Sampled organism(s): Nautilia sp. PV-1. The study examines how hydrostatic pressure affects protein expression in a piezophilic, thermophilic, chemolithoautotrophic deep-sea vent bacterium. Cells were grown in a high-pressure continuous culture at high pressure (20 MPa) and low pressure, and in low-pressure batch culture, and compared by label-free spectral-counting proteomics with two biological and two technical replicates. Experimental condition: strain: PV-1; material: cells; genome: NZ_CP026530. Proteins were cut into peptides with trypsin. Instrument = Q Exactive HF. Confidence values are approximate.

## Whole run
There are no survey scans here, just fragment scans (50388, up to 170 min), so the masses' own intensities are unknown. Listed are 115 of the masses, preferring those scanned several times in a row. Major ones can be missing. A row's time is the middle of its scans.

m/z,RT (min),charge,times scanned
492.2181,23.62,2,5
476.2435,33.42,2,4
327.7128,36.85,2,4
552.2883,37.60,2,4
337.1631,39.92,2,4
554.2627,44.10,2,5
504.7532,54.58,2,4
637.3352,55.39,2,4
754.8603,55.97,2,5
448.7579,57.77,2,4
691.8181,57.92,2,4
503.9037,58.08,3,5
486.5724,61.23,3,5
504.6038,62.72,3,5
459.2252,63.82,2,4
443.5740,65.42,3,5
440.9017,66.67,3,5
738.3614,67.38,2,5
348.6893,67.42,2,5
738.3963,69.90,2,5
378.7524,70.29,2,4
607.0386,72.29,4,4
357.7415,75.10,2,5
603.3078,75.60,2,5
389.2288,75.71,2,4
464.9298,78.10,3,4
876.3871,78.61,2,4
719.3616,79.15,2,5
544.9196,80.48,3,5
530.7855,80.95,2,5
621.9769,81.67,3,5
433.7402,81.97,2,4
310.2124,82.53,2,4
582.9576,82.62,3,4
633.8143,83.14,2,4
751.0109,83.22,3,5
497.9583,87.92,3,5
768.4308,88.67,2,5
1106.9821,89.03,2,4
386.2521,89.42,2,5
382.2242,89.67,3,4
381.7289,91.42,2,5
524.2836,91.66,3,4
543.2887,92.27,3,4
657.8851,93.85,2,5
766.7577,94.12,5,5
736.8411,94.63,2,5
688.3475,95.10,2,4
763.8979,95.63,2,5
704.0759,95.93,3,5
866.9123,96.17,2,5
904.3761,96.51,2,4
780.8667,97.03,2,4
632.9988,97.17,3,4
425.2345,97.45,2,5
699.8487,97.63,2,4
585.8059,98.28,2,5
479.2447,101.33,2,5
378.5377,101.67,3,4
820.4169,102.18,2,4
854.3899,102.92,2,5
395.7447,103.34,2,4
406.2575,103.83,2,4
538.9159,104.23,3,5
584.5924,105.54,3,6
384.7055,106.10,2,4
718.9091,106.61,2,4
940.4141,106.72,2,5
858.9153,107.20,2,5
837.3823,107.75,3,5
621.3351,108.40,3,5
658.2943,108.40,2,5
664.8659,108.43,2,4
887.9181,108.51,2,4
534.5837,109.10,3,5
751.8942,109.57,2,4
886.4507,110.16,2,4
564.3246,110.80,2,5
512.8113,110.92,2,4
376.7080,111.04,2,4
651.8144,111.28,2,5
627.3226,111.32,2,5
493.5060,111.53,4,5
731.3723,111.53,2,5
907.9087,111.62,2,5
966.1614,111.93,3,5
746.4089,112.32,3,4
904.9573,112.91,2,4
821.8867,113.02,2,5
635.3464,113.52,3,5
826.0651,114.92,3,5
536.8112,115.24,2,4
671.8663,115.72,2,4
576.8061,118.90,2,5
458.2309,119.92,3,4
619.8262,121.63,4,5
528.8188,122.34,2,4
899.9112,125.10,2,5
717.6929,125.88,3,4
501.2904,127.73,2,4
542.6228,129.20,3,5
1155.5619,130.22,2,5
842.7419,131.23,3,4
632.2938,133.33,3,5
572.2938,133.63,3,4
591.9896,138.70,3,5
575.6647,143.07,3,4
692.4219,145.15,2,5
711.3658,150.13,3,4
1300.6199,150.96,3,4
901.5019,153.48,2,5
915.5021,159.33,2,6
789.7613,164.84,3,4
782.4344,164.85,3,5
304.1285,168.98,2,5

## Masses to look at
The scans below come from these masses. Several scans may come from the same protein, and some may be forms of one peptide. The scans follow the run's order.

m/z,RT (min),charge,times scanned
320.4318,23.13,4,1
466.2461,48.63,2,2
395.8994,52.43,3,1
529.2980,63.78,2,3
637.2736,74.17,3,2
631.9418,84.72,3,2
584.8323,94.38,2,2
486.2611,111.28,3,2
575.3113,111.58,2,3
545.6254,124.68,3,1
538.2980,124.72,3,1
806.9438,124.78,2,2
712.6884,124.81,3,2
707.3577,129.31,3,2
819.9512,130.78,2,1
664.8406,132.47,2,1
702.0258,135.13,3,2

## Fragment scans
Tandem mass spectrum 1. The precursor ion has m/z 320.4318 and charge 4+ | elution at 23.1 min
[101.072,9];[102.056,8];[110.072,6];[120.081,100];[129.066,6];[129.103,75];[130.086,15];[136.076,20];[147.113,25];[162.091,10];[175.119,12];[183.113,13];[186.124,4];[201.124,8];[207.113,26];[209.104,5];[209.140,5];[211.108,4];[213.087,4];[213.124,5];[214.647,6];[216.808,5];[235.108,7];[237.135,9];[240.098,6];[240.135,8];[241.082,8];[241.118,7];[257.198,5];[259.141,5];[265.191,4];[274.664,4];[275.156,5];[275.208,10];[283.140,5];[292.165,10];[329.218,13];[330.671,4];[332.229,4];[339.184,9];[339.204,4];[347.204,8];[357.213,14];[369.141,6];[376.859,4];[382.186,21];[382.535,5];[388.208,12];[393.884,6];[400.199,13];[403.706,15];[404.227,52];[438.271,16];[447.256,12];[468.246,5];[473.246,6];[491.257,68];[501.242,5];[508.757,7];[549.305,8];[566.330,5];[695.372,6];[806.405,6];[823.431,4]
Candidate sequences: {"VKEVQEQYKK": "99%"}
Protein: DNA-directed RNA polymerase subunit beta' (rpoC, B9L7J7, Nautilia profundicola)
Peak identities:
  101.072 imm(Q)
  102.056 imm(E)
  129.103 y1-H2O
  130.086 y1-NH3
  136.076 imm(Y)
  147.113 y1
  257.198 y2-H2O
  275.156 y4-NH3²⁺
  275.208 y2
  329.218 a3
  339.184 y5-H2O²⁺
  339.204 b3-H2O
  357.213 b3
  393.884 y9³⁺
  403.706 y6-NH3²⁺
  438.271 y3
  549.305 y4-NH3
  566.330 y4
  695.372 y5
  806.405 y6-NH3
  823.431 y6

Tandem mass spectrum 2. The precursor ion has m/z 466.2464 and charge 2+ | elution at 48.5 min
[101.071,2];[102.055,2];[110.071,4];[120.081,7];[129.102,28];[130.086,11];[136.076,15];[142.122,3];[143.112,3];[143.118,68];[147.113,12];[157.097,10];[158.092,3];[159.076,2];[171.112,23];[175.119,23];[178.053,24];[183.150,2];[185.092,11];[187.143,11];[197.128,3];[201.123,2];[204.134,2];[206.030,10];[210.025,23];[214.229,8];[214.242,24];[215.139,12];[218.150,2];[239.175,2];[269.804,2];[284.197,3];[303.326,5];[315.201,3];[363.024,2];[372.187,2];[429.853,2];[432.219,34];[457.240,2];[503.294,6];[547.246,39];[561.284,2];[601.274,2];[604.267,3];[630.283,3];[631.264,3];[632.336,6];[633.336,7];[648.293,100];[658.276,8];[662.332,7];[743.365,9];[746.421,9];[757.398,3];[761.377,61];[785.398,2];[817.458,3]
Candidate sequences: {"GLLTDQER": "98%"}
Protein: DNA-directed RNA polymerase subunit beta' (rpoC, B9L7J7, Nautilia profundicola)
Peak identities:
  101.071 imm(Q)
  102.055 imm(E)
  143.118 a2
  158.092 y1-NH3
  171.112 b2
  175.119 y1
  187.143 internal LT-CO
  197.128 internal LT-H2O
  215.139 internal LT
  284.197 b3
  372.187 y6-H2O²⁺
  432.219 y3
  457.240 p-H2O²⁺
  547.246 y4
  630.283 y5-H2O
  631.264 y5-NH3
  648.293 y5
  743.365 y6-H2O
  761.377 y6

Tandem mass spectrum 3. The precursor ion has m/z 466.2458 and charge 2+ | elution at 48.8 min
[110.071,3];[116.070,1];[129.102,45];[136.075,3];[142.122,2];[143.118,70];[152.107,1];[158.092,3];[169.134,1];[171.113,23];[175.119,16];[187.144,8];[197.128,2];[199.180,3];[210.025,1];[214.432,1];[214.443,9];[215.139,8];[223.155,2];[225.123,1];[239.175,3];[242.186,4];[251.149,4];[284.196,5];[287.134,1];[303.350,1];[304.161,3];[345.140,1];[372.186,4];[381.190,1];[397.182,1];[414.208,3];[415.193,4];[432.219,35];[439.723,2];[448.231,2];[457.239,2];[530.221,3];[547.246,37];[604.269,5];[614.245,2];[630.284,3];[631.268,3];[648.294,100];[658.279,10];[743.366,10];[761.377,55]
The same precursor as scan 2 and at about the same time. Shared peaks include that scan's b2, b3, y1, y3, y4, y5 and y6.
Candidate sequences: {"GLLTDQER": "99%"}
Protein: DNA-directed RNA polymerase subunit beta' (rpoC, B9L7J7, Nautilia profundicola)
Peak identities:
  143.118 a2
  158.092 y1-NH3
  171.113 b2
  175.119 y1
  187.144 internal LT-CO
  197.128 internal LT-H2O
  215.139 internal LT
  284.196 b3
  287.134 y2-NH3
  304.161 y2
  345.140 internal TDQ
  372.186 y6-H2O²⁺
  381.190 y6²⁺
  414.208 y3-H2O
  415.193 y3-NH3
  432.219 y3
  457.239 p-H2O²⁺
  530.221 y4-NH3
  547.246 y4
  630.284 y5-H2O
  631.268 y5-NH3
  648.294 y5
  743.366 y6-H2O
  761.377 y6

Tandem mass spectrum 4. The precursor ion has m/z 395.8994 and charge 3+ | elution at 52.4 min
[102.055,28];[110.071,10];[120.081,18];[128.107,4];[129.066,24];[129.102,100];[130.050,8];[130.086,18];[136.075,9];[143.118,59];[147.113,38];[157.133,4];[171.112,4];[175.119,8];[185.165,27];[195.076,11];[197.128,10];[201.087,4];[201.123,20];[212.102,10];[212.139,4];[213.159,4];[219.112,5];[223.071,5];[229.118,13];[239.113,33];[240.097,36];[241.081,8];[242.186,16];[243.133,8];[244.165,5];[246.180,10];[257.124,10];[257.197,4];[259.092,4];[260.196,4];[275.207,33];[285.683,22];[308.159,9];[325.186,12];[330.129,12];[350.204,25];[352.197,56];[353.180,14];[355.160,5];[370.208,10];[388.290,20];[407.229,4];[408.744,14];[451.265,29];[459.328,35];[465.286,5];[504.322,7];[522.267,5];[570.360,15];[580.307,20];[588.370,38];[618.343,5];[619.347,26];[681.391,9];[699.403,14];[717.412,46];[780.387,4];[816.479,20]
Candidate sequences: {"QQIVEEALKK": "99%"}
Protein: DNA-directed RNA polymerase subunit beta' (rpoC, B9L7J7, Nautilia profundicola)
Peak identities:
  102.055 imm(E)
  129.102 y1-H2O
  130.086 y1-NH3
  147.113 y1
  185.165 internal IV-CO
  201.087 internal EA
  201.123 internal VE-CO
  213.159 internal IV
  229.118 internal VE
  239.113 b2-H2O
  240.097 b2-NH3
  241.081 internal EE-H2O
  242.186 internal LK
  257.124 b2
  257.197 y2-H2O
  259.092 internal EE
  275.207 y2
  285.683 y5-H2O²⁺
  330.129 internal EEA
  350.204 y6-H2O²⁺
  352.197 b3-H2O
  353.180 b3-NH3
  370.208 b3
  388.290 y3
  408.744 y7²⁺
  451.265 b4-H2O
  459.328 y4
  465.286 y8²⁺
  570.360 y5-H2O
  580.307 b5-H2O
  588.370 y5
  699.403 y6-H2O
  717.412 y6
  780.387 b7-H2O
  816.479 y7

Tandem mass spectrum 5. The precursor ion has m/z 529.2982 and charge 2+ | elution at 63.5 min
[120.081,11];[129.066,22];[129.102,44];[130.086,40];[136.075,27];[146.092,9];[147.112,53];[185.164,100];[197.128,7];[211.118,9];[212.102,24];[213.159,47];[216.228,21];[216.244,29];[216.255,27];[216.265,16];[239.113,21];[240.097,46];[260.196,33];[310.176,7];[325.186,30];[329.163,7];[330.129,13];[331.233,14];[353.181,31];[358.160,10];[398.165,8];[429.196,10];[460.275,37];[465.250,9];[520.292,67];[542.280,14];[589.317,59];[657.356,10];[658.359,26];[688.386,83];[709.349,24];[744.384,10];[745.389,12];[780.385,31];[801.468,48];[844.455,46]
Against scan 4, the neutral mass is about 128.09 Da lighter. Recurring here: scan 4's y1. Moved by the same mass: that scan's y3 to 260.196 (y2 here), y4 to 331.233 (y3 here), y5 to 460.275 (y4 here), y6 to 589.317 (y5 here), y7 to 688.386 (y6 here).
Candidate sequences: {"QQIVEEALK": "99%"}
Protein: DNA-directed RNA polymerase subunit beta' (rpoC, B9L7J7, Nautilia profundicola)
Peak identities:
  129.102 y1-H2O
  130.086 y1-NH3
  147.112 y1
  185.164 internal IV-CO
  213.159 internal IV
  239.113 b2-H2O
  240.097 b2-NH3
  260.196 y2
  330.129 internal EEA
  331.233 y3
  353.181 b3-NH3
  358.160 internal VEE
  429.196 internal VEEA
  460.275 y4
  520.292 p-H2O²⁺
  589.317 y5
  688.386 y6
  709.349 b6-H2O
  780.385 b7-H2O
  801.468 y7

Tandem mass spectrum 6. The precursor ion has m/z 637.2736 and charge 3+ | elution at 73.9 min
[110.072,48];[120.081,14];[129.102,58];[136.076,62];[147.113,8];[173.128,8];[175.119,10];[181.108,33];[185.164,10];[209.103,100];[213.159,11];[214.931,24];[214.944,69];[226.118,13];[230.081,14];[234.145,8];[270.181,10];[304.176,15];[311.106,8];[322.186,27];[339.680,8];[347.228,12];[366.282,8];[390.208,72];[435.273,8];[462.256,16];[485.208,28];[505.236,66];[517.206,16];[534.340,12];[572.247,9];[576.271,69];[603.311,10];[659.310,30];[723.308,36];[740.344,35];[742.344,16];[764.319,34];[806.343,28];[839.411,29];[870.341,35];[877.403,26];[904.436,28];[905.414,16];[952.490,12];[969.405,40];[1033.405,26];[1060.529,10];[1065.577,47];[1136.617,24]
Candidate sequences: {"DKDGFNSIYM[Oxidation]M[Oxidation]ADSGAR": "99%"}
Protein: DNA-directed RNA polymerase subunit beta' (rpoC, B9L7J7, Nautilia profundicola)
Peak identities:
  120.081 imm(F)
  136.076 imm(Y)
  175.119 y1
  226.118 b2-H2O
  390.208 y4
  485.208 y9-CH4SO²⁺
  505.236 y5
  517.206 y9²⁺
  576.271 y6
  659.310 y7-CH4SO
  723.308 y7
  764.319 b7
  806.343 y8-CH4SO
  870.341 y8
  877.403 b8
  969.405 y9-CH4SO
  1033.405 y9

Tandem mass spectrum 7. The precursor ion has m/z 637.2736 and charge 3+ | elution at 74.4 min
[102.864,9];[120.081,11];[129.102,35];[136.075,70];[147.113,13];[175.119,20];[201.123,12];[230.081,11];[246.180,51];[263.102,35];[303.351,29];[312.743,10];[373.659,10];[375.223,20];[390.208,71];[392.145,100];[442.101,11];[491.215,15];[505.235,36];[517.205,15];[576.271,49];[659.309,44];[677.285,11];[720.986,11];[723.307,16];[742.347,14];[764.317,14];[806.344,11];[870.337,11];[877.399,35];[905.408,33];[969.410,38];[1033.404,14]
The same precursor as scan 6 and at about the same time. Shared peaks include scan 6's y1, y4, y5, y6, y7, y8, y9 and y9²⁺.
Candidate sequences: {"DKDGFNSIYM[Oxidation]M[Oxidation]ADSGAR": "99%"}
Protein: DNA-directed RNA polymerase subunit beta' (rpoC, B9L7J7, Nautilia profundicola)
Peak identities:
  120.081 imm(F)
  136.075 imm(Y)
  175.119 y1
  201.123 internal SI
  373.659 b7-H2O²⁺
  390.208 y4
  505.235 y5
  517.205 y9²⁺
  576.271 y6
  659.309 y7-CH4SO
  677.285 b6
  723.307 y7
  764.317 b7
  806.344 y8-CH4SO
  870.337 y8
  877.399 b8
  969.410 y9-CH4SO
  1033.404 y9

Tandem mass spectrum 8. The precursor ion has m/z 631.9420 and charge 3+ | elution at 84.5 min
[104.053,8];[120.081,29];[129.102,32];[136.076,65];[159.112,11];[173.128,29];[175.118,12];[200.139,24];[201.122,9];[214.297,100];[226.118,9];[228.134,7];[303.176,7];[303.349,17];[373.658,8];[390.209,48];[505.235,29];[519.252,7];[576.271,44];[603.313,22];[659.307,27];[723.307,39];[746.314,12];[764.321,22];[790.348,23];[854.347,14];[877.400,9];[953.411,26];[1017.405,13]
Compared with scan 6, the neutral mass is about 15.99 Da lighter. Shared peaks include that scan's b7, b8, y1, y4, y5, y6 and y7. Moved by the same mass: scan 6's y8 to 854.347, y9 to 1017.405.
Candidate sequences: {"DKDGFNSIYMM[Oxidation]ADSGAR": "98%"}
Protein: DNA-directed RNA polymerase subunit beta' (rpoC, B9L7J7, Nautilia profundicola)
Peak identities:
  104.053 imm(M)
  120.081 imm(F)
  136.076 imm(Y)
  173.128 internal SI-CO
  175.118 y1
  201.122 internal SI
  226.118 b2-H2O
  303.176 y3
  373.658 b7-H2O²⁺
  390.209 y4
  505.235 y5
  576.271 y6
  659.307 y7-CH4SO
  723.307 y7
  746.314 b7-H2O
  764.321 b7
  790.348 y8-CH4SO
  854.347 y8
  877.400 b8
  953.411 y9-CH4SO
  1017.405 y9

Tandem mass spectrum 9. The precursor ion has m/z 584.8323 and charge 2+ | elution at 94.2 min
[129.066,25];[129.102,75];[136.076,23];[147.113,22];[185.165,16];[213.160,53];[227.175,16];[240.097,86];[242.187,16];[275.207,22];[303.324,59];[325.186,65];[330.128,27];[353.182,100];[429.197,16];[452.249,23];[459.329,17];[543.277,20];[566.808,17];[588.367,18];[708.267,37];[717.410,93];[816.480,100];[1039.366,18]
Compared with scan 4, this peptide measures about 17.03 Da lighter. The peaks in common include that scan's y1, y2, y4, y5, y6 and y7. Shifted by that mass: that scan's b2 to 240.097, b3 to 353.182.
Candidate sequences: {"[Gln->pyro-Glu]-QQIVEEALKK": "99%"}
Protein: DNA-directed RNA polymerase subunit beta' (rpoC, B9L7J7, Nautilia profundicola)
Peak identities:
  129.102 y1-H2O
  147.113 y1
  185.165 internal IV-CO
  213.160 internal IV
  240.097 b2
  242.187 internal LK
  275.207 y2
  325.186 a3
  330.128 internal EEA
  353.182 b3
  429.197 internal VEEA
  452.249 b4
  459.329 y4
  588.367 y5
  717.410 y6
  816.480 y7

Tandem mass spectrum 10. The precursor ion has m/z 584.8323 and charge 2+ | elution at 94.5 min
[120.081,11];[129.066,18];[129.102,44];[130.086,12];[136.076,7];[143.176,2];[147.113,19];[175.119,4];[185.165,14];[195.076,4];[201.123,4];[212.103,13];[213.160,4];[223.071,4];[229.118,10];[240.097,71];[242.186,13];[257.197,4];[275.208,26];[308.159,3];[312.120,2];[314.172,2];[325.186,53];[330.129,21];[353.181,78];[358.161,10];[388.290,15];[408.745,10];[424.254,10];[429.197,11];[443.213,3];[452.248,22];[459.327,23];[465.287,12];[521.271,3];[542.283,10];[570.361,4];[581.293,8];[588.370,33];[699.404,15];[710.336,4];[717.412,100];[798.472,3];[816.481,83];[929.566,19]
Same precursor as scan 9 and at about the same time. Recurring here: scan 9's b3, b4, y1, y2, y4, y5, y6 and y7.
Candidate sequences: {"[Gln->pyro-Glu]-QQIVEEALKK": "99%"}
Protein: DNA-directed RNA polymerase subunit beta' (rpoC, B9L7J7, Nautilia profundicola)
Peak identities:
  129.102 y1-H2O
  130.086 y1-NH3
  147.113 y1
  185.165 internal IV-CO
  201.123 internal VE-CO
  212.103 a2
  213.160 internal IV
  223.071 b2-NH3
  229.118 internal VE
  240.097 b2
  242.186 internal LK
  257.197 y2-H2O
  275.208 y2
  312.120 internal EEA-H2O
  314.172 internal EAL
  325.186 a3
  330.129 internal EEA
  353.181 b3
  358.161 internal VEE
  388.290 y3
  408.745 y7²⁺
  424.254 a4
  429.197 internal VEEA
  443.213 internal EEAL
  452.248 b4
  459.327 y4
  465.287 y8²⁺
  570.361 y5-H2O
  581.293 b5
  588.370 y5
  699.404 y6-H2O
  710.336 b6
  717.412 y6
  798.472 y7-H2O
  816.481 y7
  929.566 y8

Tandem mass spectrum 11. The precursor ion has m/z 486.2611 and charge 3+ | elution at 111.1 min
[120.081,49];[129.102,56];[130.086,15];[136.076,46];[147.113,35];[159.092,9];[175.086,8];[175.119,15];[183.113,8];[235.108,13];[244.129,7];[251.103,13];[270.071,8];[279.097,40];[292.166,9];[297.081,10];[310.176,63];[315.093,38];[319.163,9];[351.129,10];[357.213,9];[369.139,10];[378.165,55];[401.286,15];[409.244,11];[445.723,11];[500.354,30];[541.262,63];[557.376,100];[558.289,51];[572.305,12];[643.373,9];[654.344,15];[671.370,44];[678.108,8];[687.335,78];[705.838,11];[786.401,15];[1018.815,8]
Candidate sequences: {"KDISNLVDYVYK": "99%"}
Protein: DNA-directed RNA polymerase subunit beta' (rpoC, B9L7J7, Nautilia profundicola)
Peak identities:
  129.102 y1-H2O
  130.086 y1-NH3
  136.076 imm(Y)
  147.113 y1
  244.129 b2
  251.103 internal DY-CO
  279.097 internal DY
  292.166 y2-H2O
  310.176 y2
  357.213 b3
  378.165 internal VDY
  409.244 y3
  541.262 b5-NH3
  558.289 b5
  572.305 y4
  643.373 a6
  654.344 b6-NH3
  671.370 b6
  687.335 y5
  786.401 y6

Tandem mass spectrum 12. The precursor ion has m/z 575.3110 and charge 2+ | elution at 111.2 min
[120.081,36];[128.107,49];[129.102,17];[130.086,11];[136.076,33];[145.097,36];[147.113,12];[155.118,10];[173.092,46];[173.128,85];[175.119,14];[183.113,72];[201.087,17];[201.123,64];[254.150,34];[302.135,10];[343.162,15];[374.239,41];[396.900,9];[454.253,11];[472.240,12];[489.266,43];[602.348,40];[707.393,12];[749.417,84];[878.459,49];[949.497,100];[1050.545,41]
Candidate sequences: {"VTAEFLDNLK": "99%"}
Protein: DNA-directed RNA polymerase subunit beta' (rpoC, B9L7J7, Nautilia profundicola)
Peak identities:
  120.081 imm(F)
  129.102 y1-H2O
  130.086 y1-NH3
  145.097 internal TA-CO
  147.113 y1
  173.092 internal TA
  173.128 a2
  183.113 b2-H2O
  201.087 internal AE
  201.123 b2
  254.150 b3-H2O
  302.135 internal TAE
  343.162 internal LDN
  374.239 y3
  472.240 y4-NH3
  489.266 y4
  602.348 y5
  749.417 y6
  878.459 y7
  949.497 y8
  1050.545 y9

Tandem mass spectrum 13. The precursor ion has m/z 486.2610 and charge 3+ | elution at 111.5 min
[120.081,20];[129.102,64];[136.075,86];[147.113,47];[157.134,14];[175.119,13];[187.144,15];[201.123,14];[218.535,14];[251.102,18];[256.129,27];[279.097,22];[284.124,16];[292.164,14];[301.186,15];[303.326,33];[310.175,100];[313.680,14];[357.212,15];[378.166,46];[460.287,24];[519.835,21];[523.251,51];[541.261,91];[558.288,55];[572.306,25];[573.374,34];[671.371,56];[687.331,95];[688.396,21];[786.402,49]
The same precursor as scan 11 and at about the same time. Shared peaks include scan 11's b3, b5, b6, y1, y2, y4, y5 and y6.
Candidate sequences: {"KDISNLVDYVYK": "99%"}
Protein: DNA-directed RNA polymerase subunit beta' (rpoC, B9L7J7, Nautilia profundicola)
Peak identities:
  129.102 y1-H2O
  136.075 imm(Y)
  147.113 y1
  201.123 internal IS
  251.102 internal DY-CO
  279.097 internal DY
  292.164 y2-H2O
  310.175 y2
  357.212 b3
  378.166 internal VDY
  541.261 b5-NH3
  558.288 b5
  572.306 y4
  671.371 b6
  687.331 y5
  786.402 y6

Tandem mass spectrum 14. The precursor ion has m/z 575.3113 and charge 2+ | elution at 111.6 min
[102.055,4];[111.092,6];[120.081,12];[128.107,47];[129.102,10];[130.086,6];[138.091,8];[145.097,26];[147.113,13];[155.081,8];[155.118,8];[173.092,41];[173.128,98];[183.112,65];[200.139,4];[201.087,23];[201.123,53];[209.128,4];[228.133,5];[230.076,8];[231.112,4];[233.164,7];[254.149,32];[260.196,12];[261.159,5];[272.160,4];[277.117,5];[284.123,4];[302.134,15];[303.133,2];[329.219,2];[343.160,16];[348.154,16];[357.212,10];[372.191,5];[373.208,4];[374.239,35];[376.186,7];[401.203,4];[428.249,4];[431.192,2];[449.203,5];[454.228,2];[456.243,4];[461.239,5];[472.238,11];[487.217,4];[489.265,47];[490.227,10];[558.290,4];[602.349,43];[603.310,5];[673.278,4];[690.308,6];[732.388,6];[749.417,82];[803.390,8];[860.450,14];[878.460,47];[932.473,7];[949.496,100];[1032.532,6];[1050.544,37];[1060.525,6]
Same precursor as scan 12 and at about the same time. The peaks in common include that scan's y1, y3, y4, y5, y6, y7, y8 and y9.
Candidate sequences: {"VTAEFLDNLK": "99%"}
Protein: DNA-directed RNA polymerase subunit beta' (rpoC, B9L7J7, Nautilia profundicola)
Peak identities:
  102.055 imm(E)
  120.081 imm(F)
  129.102 y1-H2O
  130.086 y1-NH3
  145.097 internal TA-CO
  147.113 y1
  155.081 internal TA-H2O
  173.092 internal TA
  173.128 a2
  183.112 b2-H2O
  200.139 internal NL-CO
  201.087 internal AE
  201.123 b2
  228.133 internal NL
  230.076 internal DN
  233.164 internal FL-CO
  254.149 b3-H2O
  260.196 y2
  261.159 internal FL
  272.160 b3
  277.117 internal EF
  284.123 internal TAE-H2O
  302.134 internal TAE
  343.160 internal LDN
  348.154 internal AEF
  357.212 y3-NH3
  373.208 a4
  374.239 y3
  376.186 internal FLD
  401.203 b4
  449.203 internal TAEF
  456.243 internal LDNL
  461.239 internal AEFL
  472.238 y4-NH3
  489.265 y4
  490.227 internal FLDN
  602.349 y5
  732.388 y6-NH3
  749.417 y6
  860.450 y7-H2O
  878.460 y7
  932.473 y8-NH3
  949.496 y8
  1032.532 y9-H2O
  1050.544 y9

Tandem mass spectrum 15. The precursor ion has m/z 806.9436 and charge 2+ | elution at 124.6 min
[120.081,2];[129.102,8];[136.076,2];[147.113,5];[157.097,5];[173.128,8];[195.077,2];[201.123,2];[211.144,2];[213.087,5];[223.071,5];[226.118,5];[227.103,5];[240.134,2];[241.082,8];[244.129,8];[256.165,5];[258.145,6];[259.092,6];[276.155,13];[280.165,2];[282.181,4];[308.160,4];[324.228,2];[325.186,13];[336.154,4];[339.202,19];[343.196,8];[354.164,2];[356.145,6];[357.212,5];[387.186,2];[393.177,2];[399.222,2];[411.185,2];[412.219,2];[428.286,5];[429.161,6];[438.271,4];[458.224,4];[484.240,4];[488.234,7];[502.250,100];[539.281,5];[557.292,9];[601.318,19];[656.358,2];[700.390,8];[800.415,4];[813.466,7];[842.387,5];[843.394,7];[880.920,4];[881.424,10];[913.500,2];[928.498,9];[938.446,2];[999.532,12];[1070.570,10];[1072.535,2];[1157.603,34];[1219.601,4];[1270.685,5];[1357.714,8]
Candidate sequences: {"VGVSISAADIVVPEEK": "99%"}
Protein: DNA-directed RNA polymerase subunit beta' (rpoC, B9L7J7, Nautilia profundicola)
Peak identities:
  129.102 a2
  147.113 y1
  157.097 b2
  173.128 internal SI-CO
  201.123 internal SI
  226.118 internal GVS-H2O
  227.103 internal PE
  241.082 internal EE-H2O
  244.129 internal GVS
  256.165 b3
  258.145 y2-H2O
  259.092 internal EE
  276.155 y2
  325.186 b4-H2O
  343.196 b4
  356.145 internal PEE
  357.212 internal GVSI
  387.186 y3-H2O
  399.222 internal ADIV
  438.271 b5-H2O
  484.240 y4-H2O
  502.250 y4
  601.318 y5
  700.390 y6
  800.415 b9
  813.466 y7
  913.500 b10
  928.498 y8
  999.532 y9
  1070.570 y10
  1157.603 y11
  1270.685 y12
  1357.714 y13

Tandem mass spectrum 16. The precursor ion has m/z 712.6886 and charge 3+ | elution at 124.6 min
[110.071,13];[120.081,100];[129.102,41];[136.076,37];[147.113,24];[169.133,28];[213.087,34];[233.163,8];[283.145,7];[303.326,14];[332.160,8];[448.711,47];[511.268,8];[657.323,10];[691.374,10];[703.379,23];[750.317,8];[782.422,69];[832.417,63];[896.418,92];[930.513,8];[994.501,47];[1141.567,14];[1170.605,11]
Candidate sequences: {"M[Oxidation]ILHSIAPDFVPVEM[Oxidation]YNK": "90%"}
Protein: DNA-directed RNA polymerase subunit beta' (rpoC, B9L7J7, Nautilia profundicola)
Peak identities:
  110.071 imm(H)
  120.081 imm(F)
  129.102 y1-H2O
  136.076 imm(Y)
  147.113 y1
  213.087 internal PD
  448.711 y7²⁺
  511.268 b4
  782.422 b7
  832.417 y7-CH4SO
  896.418 y7
  994.501 b9
  1141.567 b10

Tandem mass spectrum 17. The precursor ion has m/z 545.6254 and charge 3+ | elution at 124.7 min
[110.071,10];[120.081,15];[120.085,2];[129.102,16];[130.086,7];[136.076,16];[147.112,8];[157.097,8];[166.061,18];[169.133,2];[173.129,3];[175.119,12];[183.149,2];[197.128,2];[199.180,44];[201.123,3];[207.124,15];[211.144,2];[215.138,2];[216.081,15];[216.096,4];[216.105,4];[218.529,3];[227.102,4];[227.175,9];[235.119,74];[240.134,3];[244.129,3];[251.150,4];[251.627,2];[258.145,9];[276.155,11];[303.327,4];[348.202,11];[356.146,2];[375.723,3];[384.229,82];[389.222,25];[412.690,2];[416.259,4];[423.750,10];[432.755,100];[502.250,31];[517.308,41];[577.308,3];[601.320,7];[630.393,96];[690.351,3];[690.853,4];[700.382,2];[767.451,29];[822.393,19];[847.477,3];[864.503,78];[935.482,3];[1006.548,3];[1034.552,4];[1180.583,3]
Candidate sequences: {"VGVSISAADIVVPEEK with a sodium ion in place of a proton (+21.982 Da); the site is not settled": "40%"}
Protein: DNA-directed RNA polymerase subunit beta' (rpoC, B9L7J7, Nautilia profundicola), if the peptide is right
Peak identities:
  129.102 a2
  130.086 y1-NH3
  147.112 y1
  157.097 b2
  251.627 y4²⁺
  258.145 y2-H2O
  276.155 y2
  502.250 y4
  601.320 y5
  690.351 y13²⁺
  700.382 y6
  822.393 b9
  935.482 b10
  1006.548 a11
  1034.552 b11

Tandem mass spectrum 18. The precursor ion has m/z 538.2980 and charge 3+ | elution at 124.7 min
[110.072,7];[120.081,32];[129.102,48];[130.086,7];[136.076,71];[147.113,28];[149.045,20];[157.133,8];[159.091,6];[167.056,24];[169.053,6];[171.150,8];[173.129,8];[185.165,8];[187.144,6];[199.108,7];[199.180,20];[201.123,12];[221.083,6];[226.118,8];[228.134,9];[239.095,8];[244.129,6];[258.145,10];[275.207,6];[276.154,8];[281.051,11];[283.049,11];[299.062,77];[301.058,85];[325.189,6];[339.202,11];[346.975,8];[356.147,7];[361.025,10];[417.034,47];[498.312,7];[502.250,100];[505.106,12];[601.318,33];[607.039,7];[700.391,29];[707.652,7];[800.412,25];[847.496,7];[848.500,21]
Same neutral mass as scan 15, at another charge and at about the same time. Shared peaks include that scan's b9, y1, y2, y4, y5 and y6.
Candidate sequences: {"VGVSISAADIVVPEEK": "90%"}
Protein: DNA-directed RNA polymerase subunit beta' (rpoC, B9L7J7, Nautilia profundicola)
Peak identities:
  129.102 a2
  130.086 y1-NH3
  147.113 y1
  226.118 internal GVS-H2O
  244.129 internal GVS
  258.145 y2-H2O
  276.154 y2
  325.189 b4-H2O
  356.147 internal PEE
  502.250 y4
  601.318 y5
  700.391 y6
  800.412 b9

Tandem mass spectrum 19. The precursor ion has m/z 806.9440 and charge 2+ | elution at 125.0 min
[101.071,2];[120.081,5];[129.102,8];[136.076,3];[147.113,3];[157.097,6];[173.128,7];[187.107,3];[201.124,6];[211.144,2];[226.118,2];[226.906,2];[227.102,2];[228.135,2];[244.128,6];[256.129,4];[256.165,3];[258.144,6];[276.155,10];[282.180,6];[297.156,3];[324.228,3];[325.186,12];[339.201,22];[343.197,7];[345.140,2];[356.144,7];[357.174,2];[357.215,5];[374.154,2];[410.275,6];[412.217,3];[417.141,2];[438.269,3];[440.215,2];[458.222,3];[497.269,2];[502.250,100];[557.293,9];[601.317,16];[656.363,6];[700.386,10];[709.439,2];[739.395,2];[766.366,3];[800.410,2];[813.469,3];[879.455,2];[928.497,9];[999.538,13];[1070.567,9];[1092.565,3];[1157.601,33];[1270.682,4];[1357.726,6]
The same precursor as scan 15 and at about the same time. The peaks in common include that scan's y6, y7, y8, y9, y10, y11, y12 and y13.
Candidate sequences: {"VGVSISAADIVVPEEK": "99%"}
Protein: DNA-directed RNA polymerase subunit beta' (rpoC, B9L7J7, Nautilia profundicola)
Peak identities:
  129.102 a2
  147.113 y1
  157.097 b2
  173.128 internal SI-CO
  187.107 internal VS
  201.124 internal SI
  226.118 internal GVS-H2O
  227.102 internal PE
  244.128 internal GVS
  256.165 b3
  258.144 y2-H2O
  276.155 y2
  325.186 b4-H2O
  343.197 b4
  345.140 internal SAAD
  356.144 internal PEE
  357.215 internal GVSI
  438.269 b5-H2O
  502.250 y4
  601.317 y5
  700.386 y6
  800.410 b9
  813.469 y7
  928.497 y8
  999.538 y9
  1070.567 y10
  1157.601 y11
  1270.682 y12
  1357.726 y13

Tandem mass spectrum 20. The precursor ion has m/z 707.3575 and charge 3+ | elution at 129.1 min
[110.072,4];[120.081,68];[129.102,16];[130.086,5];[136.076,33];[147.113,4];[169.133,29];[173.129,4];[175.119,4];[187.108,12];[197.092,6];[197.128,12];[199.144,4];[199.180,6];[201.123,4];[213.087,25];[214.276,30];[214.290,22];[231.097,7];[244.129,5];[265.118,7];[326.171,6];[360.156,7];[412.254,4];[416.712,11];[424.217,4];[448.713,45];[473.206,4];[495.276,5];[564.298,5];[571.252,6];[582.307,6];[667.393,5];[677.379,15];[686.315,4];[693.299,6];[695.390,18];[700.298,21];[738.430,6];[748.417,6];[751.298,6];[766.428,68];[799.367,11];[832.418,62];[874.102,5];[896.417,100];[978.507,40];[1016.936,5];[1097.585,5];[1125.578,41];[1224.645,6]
Relative to scan 16, the neutral mass is about 15.99 Da lighter. Shared peaks include that scan's y1, y7 and y7²⁺. Moved by the same mass: scan 16's b4 to 495.276, b7 to 766.428, b9 to 978.507, b10 to 1125.578.
Candidate sequences: {"MILHSIAPDFVPVEM[Oxidation]YNK": "99%"}
Protein: DNA-directed RNA polymerase subunit beta' (rpoC, B9L7J7, Nautilia profundicola)
Peak identities:
  110.072 imm(H)
  120.081 imm(F)
  129.102 y1-H2O
  130.086 y1-NH3
  136.076 imm(Y)
  147.113 y1
  169.133 internal VP-CO
  173.129 internal SI-CO
  197.128 internal VP
  201.123 internal SI
  213.087 internal PD
  244.129 y2-NH3
  326.171 internal PVE
  360.156 internal PDF
  416.712 y7-CH4SO²⁺
  424.217 y3
  448.713 y7²⁺
  473.206 internal PVEM[Oxidation]
  495.276 b4
  564.298 b5-H2O
  571.252 y4
  582.307 b5
  667.393 a6
  677.379 b6-H2O
  695.390 b6
  700.298 y5
  738.430 a7
  748.417 b7-H2O
  766.428 b7
  799.367 y6
  832.418 y7-CH4SO
  896.417 y7
  978.507 b9
  1097.585 a10
  1125.578 b10
  1224.645 b11

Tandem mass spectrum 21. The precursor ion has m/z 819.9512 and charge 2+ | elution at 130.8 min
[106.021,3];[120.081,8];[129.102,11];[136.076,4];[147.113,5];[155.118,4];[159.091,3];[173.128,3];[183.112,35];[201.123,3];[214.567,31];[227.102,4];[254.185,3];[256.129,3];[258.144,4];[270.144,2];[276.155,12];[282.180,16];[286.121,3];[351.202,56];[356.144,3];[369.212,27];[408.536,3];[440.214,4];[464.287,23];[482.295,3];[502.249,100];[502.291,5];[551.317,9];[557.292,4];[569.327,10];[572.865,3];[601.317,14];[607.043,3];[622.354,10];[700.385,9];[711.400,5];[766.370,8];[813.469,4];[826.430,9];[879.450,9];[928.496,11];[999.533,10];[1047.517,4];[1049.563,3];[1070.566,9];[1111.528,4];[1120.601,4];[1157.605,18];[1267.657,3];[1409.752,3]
Against scan 19, the neutral mass is about 26.01 Da heavier. The peaks in common include scan 19's y4, y5, y6, y7, y8, y9, y10 and y11. Shifted by that mass: that scan's b2 to 183.112, b3 to 282.180, b4 to 369.212, b9 to 826.430.
Candidate sequences: {"[Delta:H(2)C(2)]-VGVSISAADIVVPEEK": "90%"}
Protein: DNA-directed RNA polymerase subunit beta' (rpoC, B9L7J7, Nautilia profundicola)
Peak identities:
  129.102 y1-H2O
  147.113 y1
  155.118 a2
  173.128 internal SI-CO
  183.112 b2
  201.123 internal SI
  227.102 internal PE
  254.185 a3
  258.144 y2-H2O
  276.155 y2
  282.180 b3
  351.202 b4-H2O
  356.144 internal PEE
  369.212 b4
  464.287 b5-H2O
  482.295 b5
  502.249 y4
  551.317 b6-H2O
  569.327 b6
  601.317 y5
  622.354 b7-H2O
  700.385 y6
  711.400 b8
  813.469 y7
  826.430 b9
  928.496 y8
  999.533 y9
  1070.566 y10
  1157.605 y11

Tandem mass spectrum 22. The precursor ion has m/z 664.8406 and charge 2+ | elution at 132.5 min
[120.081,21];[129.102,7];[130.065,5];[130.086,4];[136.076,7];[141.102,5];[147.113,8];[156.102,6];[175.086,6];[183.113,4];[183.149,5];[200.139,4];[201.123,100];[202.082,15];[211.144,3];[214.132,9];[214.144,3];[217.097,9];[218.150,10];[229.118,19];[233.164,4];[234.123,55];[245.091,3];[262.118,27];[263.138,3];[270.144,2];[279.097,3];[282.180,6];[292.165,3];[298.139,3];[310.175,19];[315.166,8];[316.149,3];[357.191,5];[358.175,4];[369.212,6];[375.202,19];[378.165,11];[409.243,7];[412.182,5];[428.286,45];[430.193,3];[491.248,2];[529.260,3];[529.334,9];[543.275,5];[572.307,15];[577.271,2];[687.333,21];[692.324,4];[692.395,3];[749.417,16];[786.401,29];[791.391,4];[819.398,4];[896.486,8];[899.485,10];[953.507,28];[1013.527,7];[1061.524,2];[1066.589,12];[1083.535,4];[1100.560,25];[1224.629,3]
Compared with scan 13, the neutral mass is about 128.09 Da lighter. Recurring here: scan 13's y1, y2, y4, y5 and y6. Shifted by that mass: scan 13's b3 to 229.118 (b2 here), b5 to 430.193 (b4 here), b6 to 543.275 (b5 here).
Candidate sequences: {"DISNLVDYVYK": "99%"}
Protein: DNA-directed RNA polymerase subunit beta' (rpoC, B9L7J7, Nautilia profundicola)
Peak identities:
  129.102 y1-H2O
  130.086 y1-NH3
  136.076 imm(Y)
  147.113 y1
  201.123 a2
  202.082 internal SN
  229.118 b2
  263.138 internal YV
  279.097 internal DY
  292.165 y2-H2O
  298.139 b3-H2O
  310.175 y2
  315.166 internal ISN
  316.149 b3
  378.165 internal VDY
  409.243 y3
  412.182 b4-H2O
  430.193 b4
  491.248 internal LVDY
  543.275 b5
  572.307 y4
  687.333 y5
  786.401 y6
  899.485 y7
  1013.527 y8
  1083.535 y9-NH3
  1100.560 y9

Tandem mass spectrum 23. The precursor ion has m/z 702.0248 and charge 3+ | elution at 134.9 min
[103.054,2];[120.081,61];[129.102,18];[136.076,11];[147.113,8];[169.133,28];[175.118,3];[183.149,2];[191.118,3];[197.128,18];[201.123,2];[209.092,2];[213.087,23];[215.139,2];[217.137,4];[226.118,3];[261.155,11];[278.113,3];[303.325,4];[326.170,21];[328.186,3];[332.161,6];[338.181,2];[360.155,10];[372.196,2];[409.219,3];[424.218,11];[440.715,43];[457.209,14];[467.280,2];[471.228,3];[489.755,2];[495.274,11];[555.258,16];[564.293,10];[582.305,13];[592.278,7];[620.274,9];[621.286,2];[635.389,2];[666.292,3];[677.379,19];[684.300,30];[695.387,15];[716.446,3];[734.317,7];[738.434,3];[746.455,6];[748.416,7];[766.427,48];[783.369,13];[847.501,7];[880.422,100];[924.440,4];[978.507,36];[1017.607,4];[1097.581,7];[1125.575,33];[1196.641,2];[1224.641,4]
Against scan 20, the neutral mass is about 16.00 Da lighter. The peaks in common include that scan's b5, b6, b7, b9, b10, b11, y1 and y3. Moved by the same mass, divided by the ion's charge: scan 20's y4 to 555.258, y5 to 684.300, y6 to 783.369, y7 to 880.422, y7²⁺ to 440.715.
Candidate sequences: {"MILHSIAPDFVPVEMYNK": "99%"}
Protein: DNA-directed RNA polymerase subunit beta' (rpoC, B9L7J7, Nautilia profundicola)
Peak identities:
  120.081 imm(F)
  129.102 y1-H2O
  136.076 imm(Y)
  147.113 y1
  169.133 internal VP-CO
  197.128 internal VP
  201.123 internal SI
  213.087 internal PD
  217.137 a2
  261.155 y2
  278.113 internal YN
  326.170 internal PVE
  338.181 internal LHS
  360.155 internal PDF
  409.219 internal HSIA
  424.218 y3
  440.715 y7²⁺
  457.209 internal PVEM
  467.280 a4
  489.755 b9²⁺
  495.274 b4
  555.258 y4
  564.293 b5-H2O
  582.305 b5
  620.274 internal PVEMY
  666.292 y5-H2O
  677.379 b6-H2O
  684.300 y5
  695.387 b6
  734.317 internal PVEMYN
  738.434 a7
  748.416 b7-H2O
  766.427 b7
  783.369 y6
  880.422 y7
  978.507 b9
  1097.581 a10
  1125.575 b10
  1196.641 a11
  1224.641 b11

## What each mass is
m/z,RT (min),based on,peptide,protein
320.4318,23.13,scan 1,VKEVQEQYKK,rpoC
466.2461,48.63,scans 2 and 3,GLLTDQER,rpoC
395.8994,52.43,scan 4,QQIVEEALKK,rpoC
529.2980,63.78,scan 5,QQIVEEALK,rpoC
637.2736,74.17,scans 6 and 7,DKDGFNSIYM[Oxidation]M[Oxidation]ADSGAR,rpoC
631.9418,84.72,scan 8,DKDGFNSIYMM[Oxidation]ADSGAR,rpoC
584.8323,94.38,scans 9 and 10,[Gln->pyro-Glu]-QQIVEEALKK,rpoC
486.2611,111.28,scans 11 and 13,KDISNLVDYVYK,rpoC
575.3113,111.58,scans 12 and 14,VTAEFLDNLK,rpoC
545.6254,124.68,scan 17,"VGVSISAADIVVPEEK and a sodium ion in place of a proton (+21.982 Da), position not fixed by the fragments (only a guess)","rpoC, if the peptide is right"
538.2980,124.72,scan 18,VGVSISAADIVVPEEK,rpoC
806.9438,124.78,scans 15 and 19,VGVSISAADIVVPEEK,rpoC
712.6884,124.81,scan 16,M[Oxidation]ILHSIAPDFVPVEM[Oxidation]YNK,rpoC
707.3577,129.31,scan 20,MILHSIAPDFVPVEM[Oxidation]YNK,rpoC
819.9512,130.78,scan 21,[Delta:H(2)C(2)]-VGVSISAADIVVPEEK,rpoC
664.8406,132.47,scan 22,DISNLVDYVYK,rpoC
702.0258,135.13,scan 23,MILHSIAPDFVPVEMYNK,rpoC

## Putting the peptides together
- Scans 1, 2, 3, 4, 5, 6, 7, 8, 9, 10, 11, 12, 13, 14, 15, 16, 18, 19, 20, 21, 22 and 23: 10 peptides of DNA-directed RNA polymerase subunit beta' (rpoC, B9L7J7, Nautilia profundicola). These scans cover residues 568-585, 590-601, 607-616, 626-669 and 695-711 of its 1500 residues. Scan 17 may belong here too.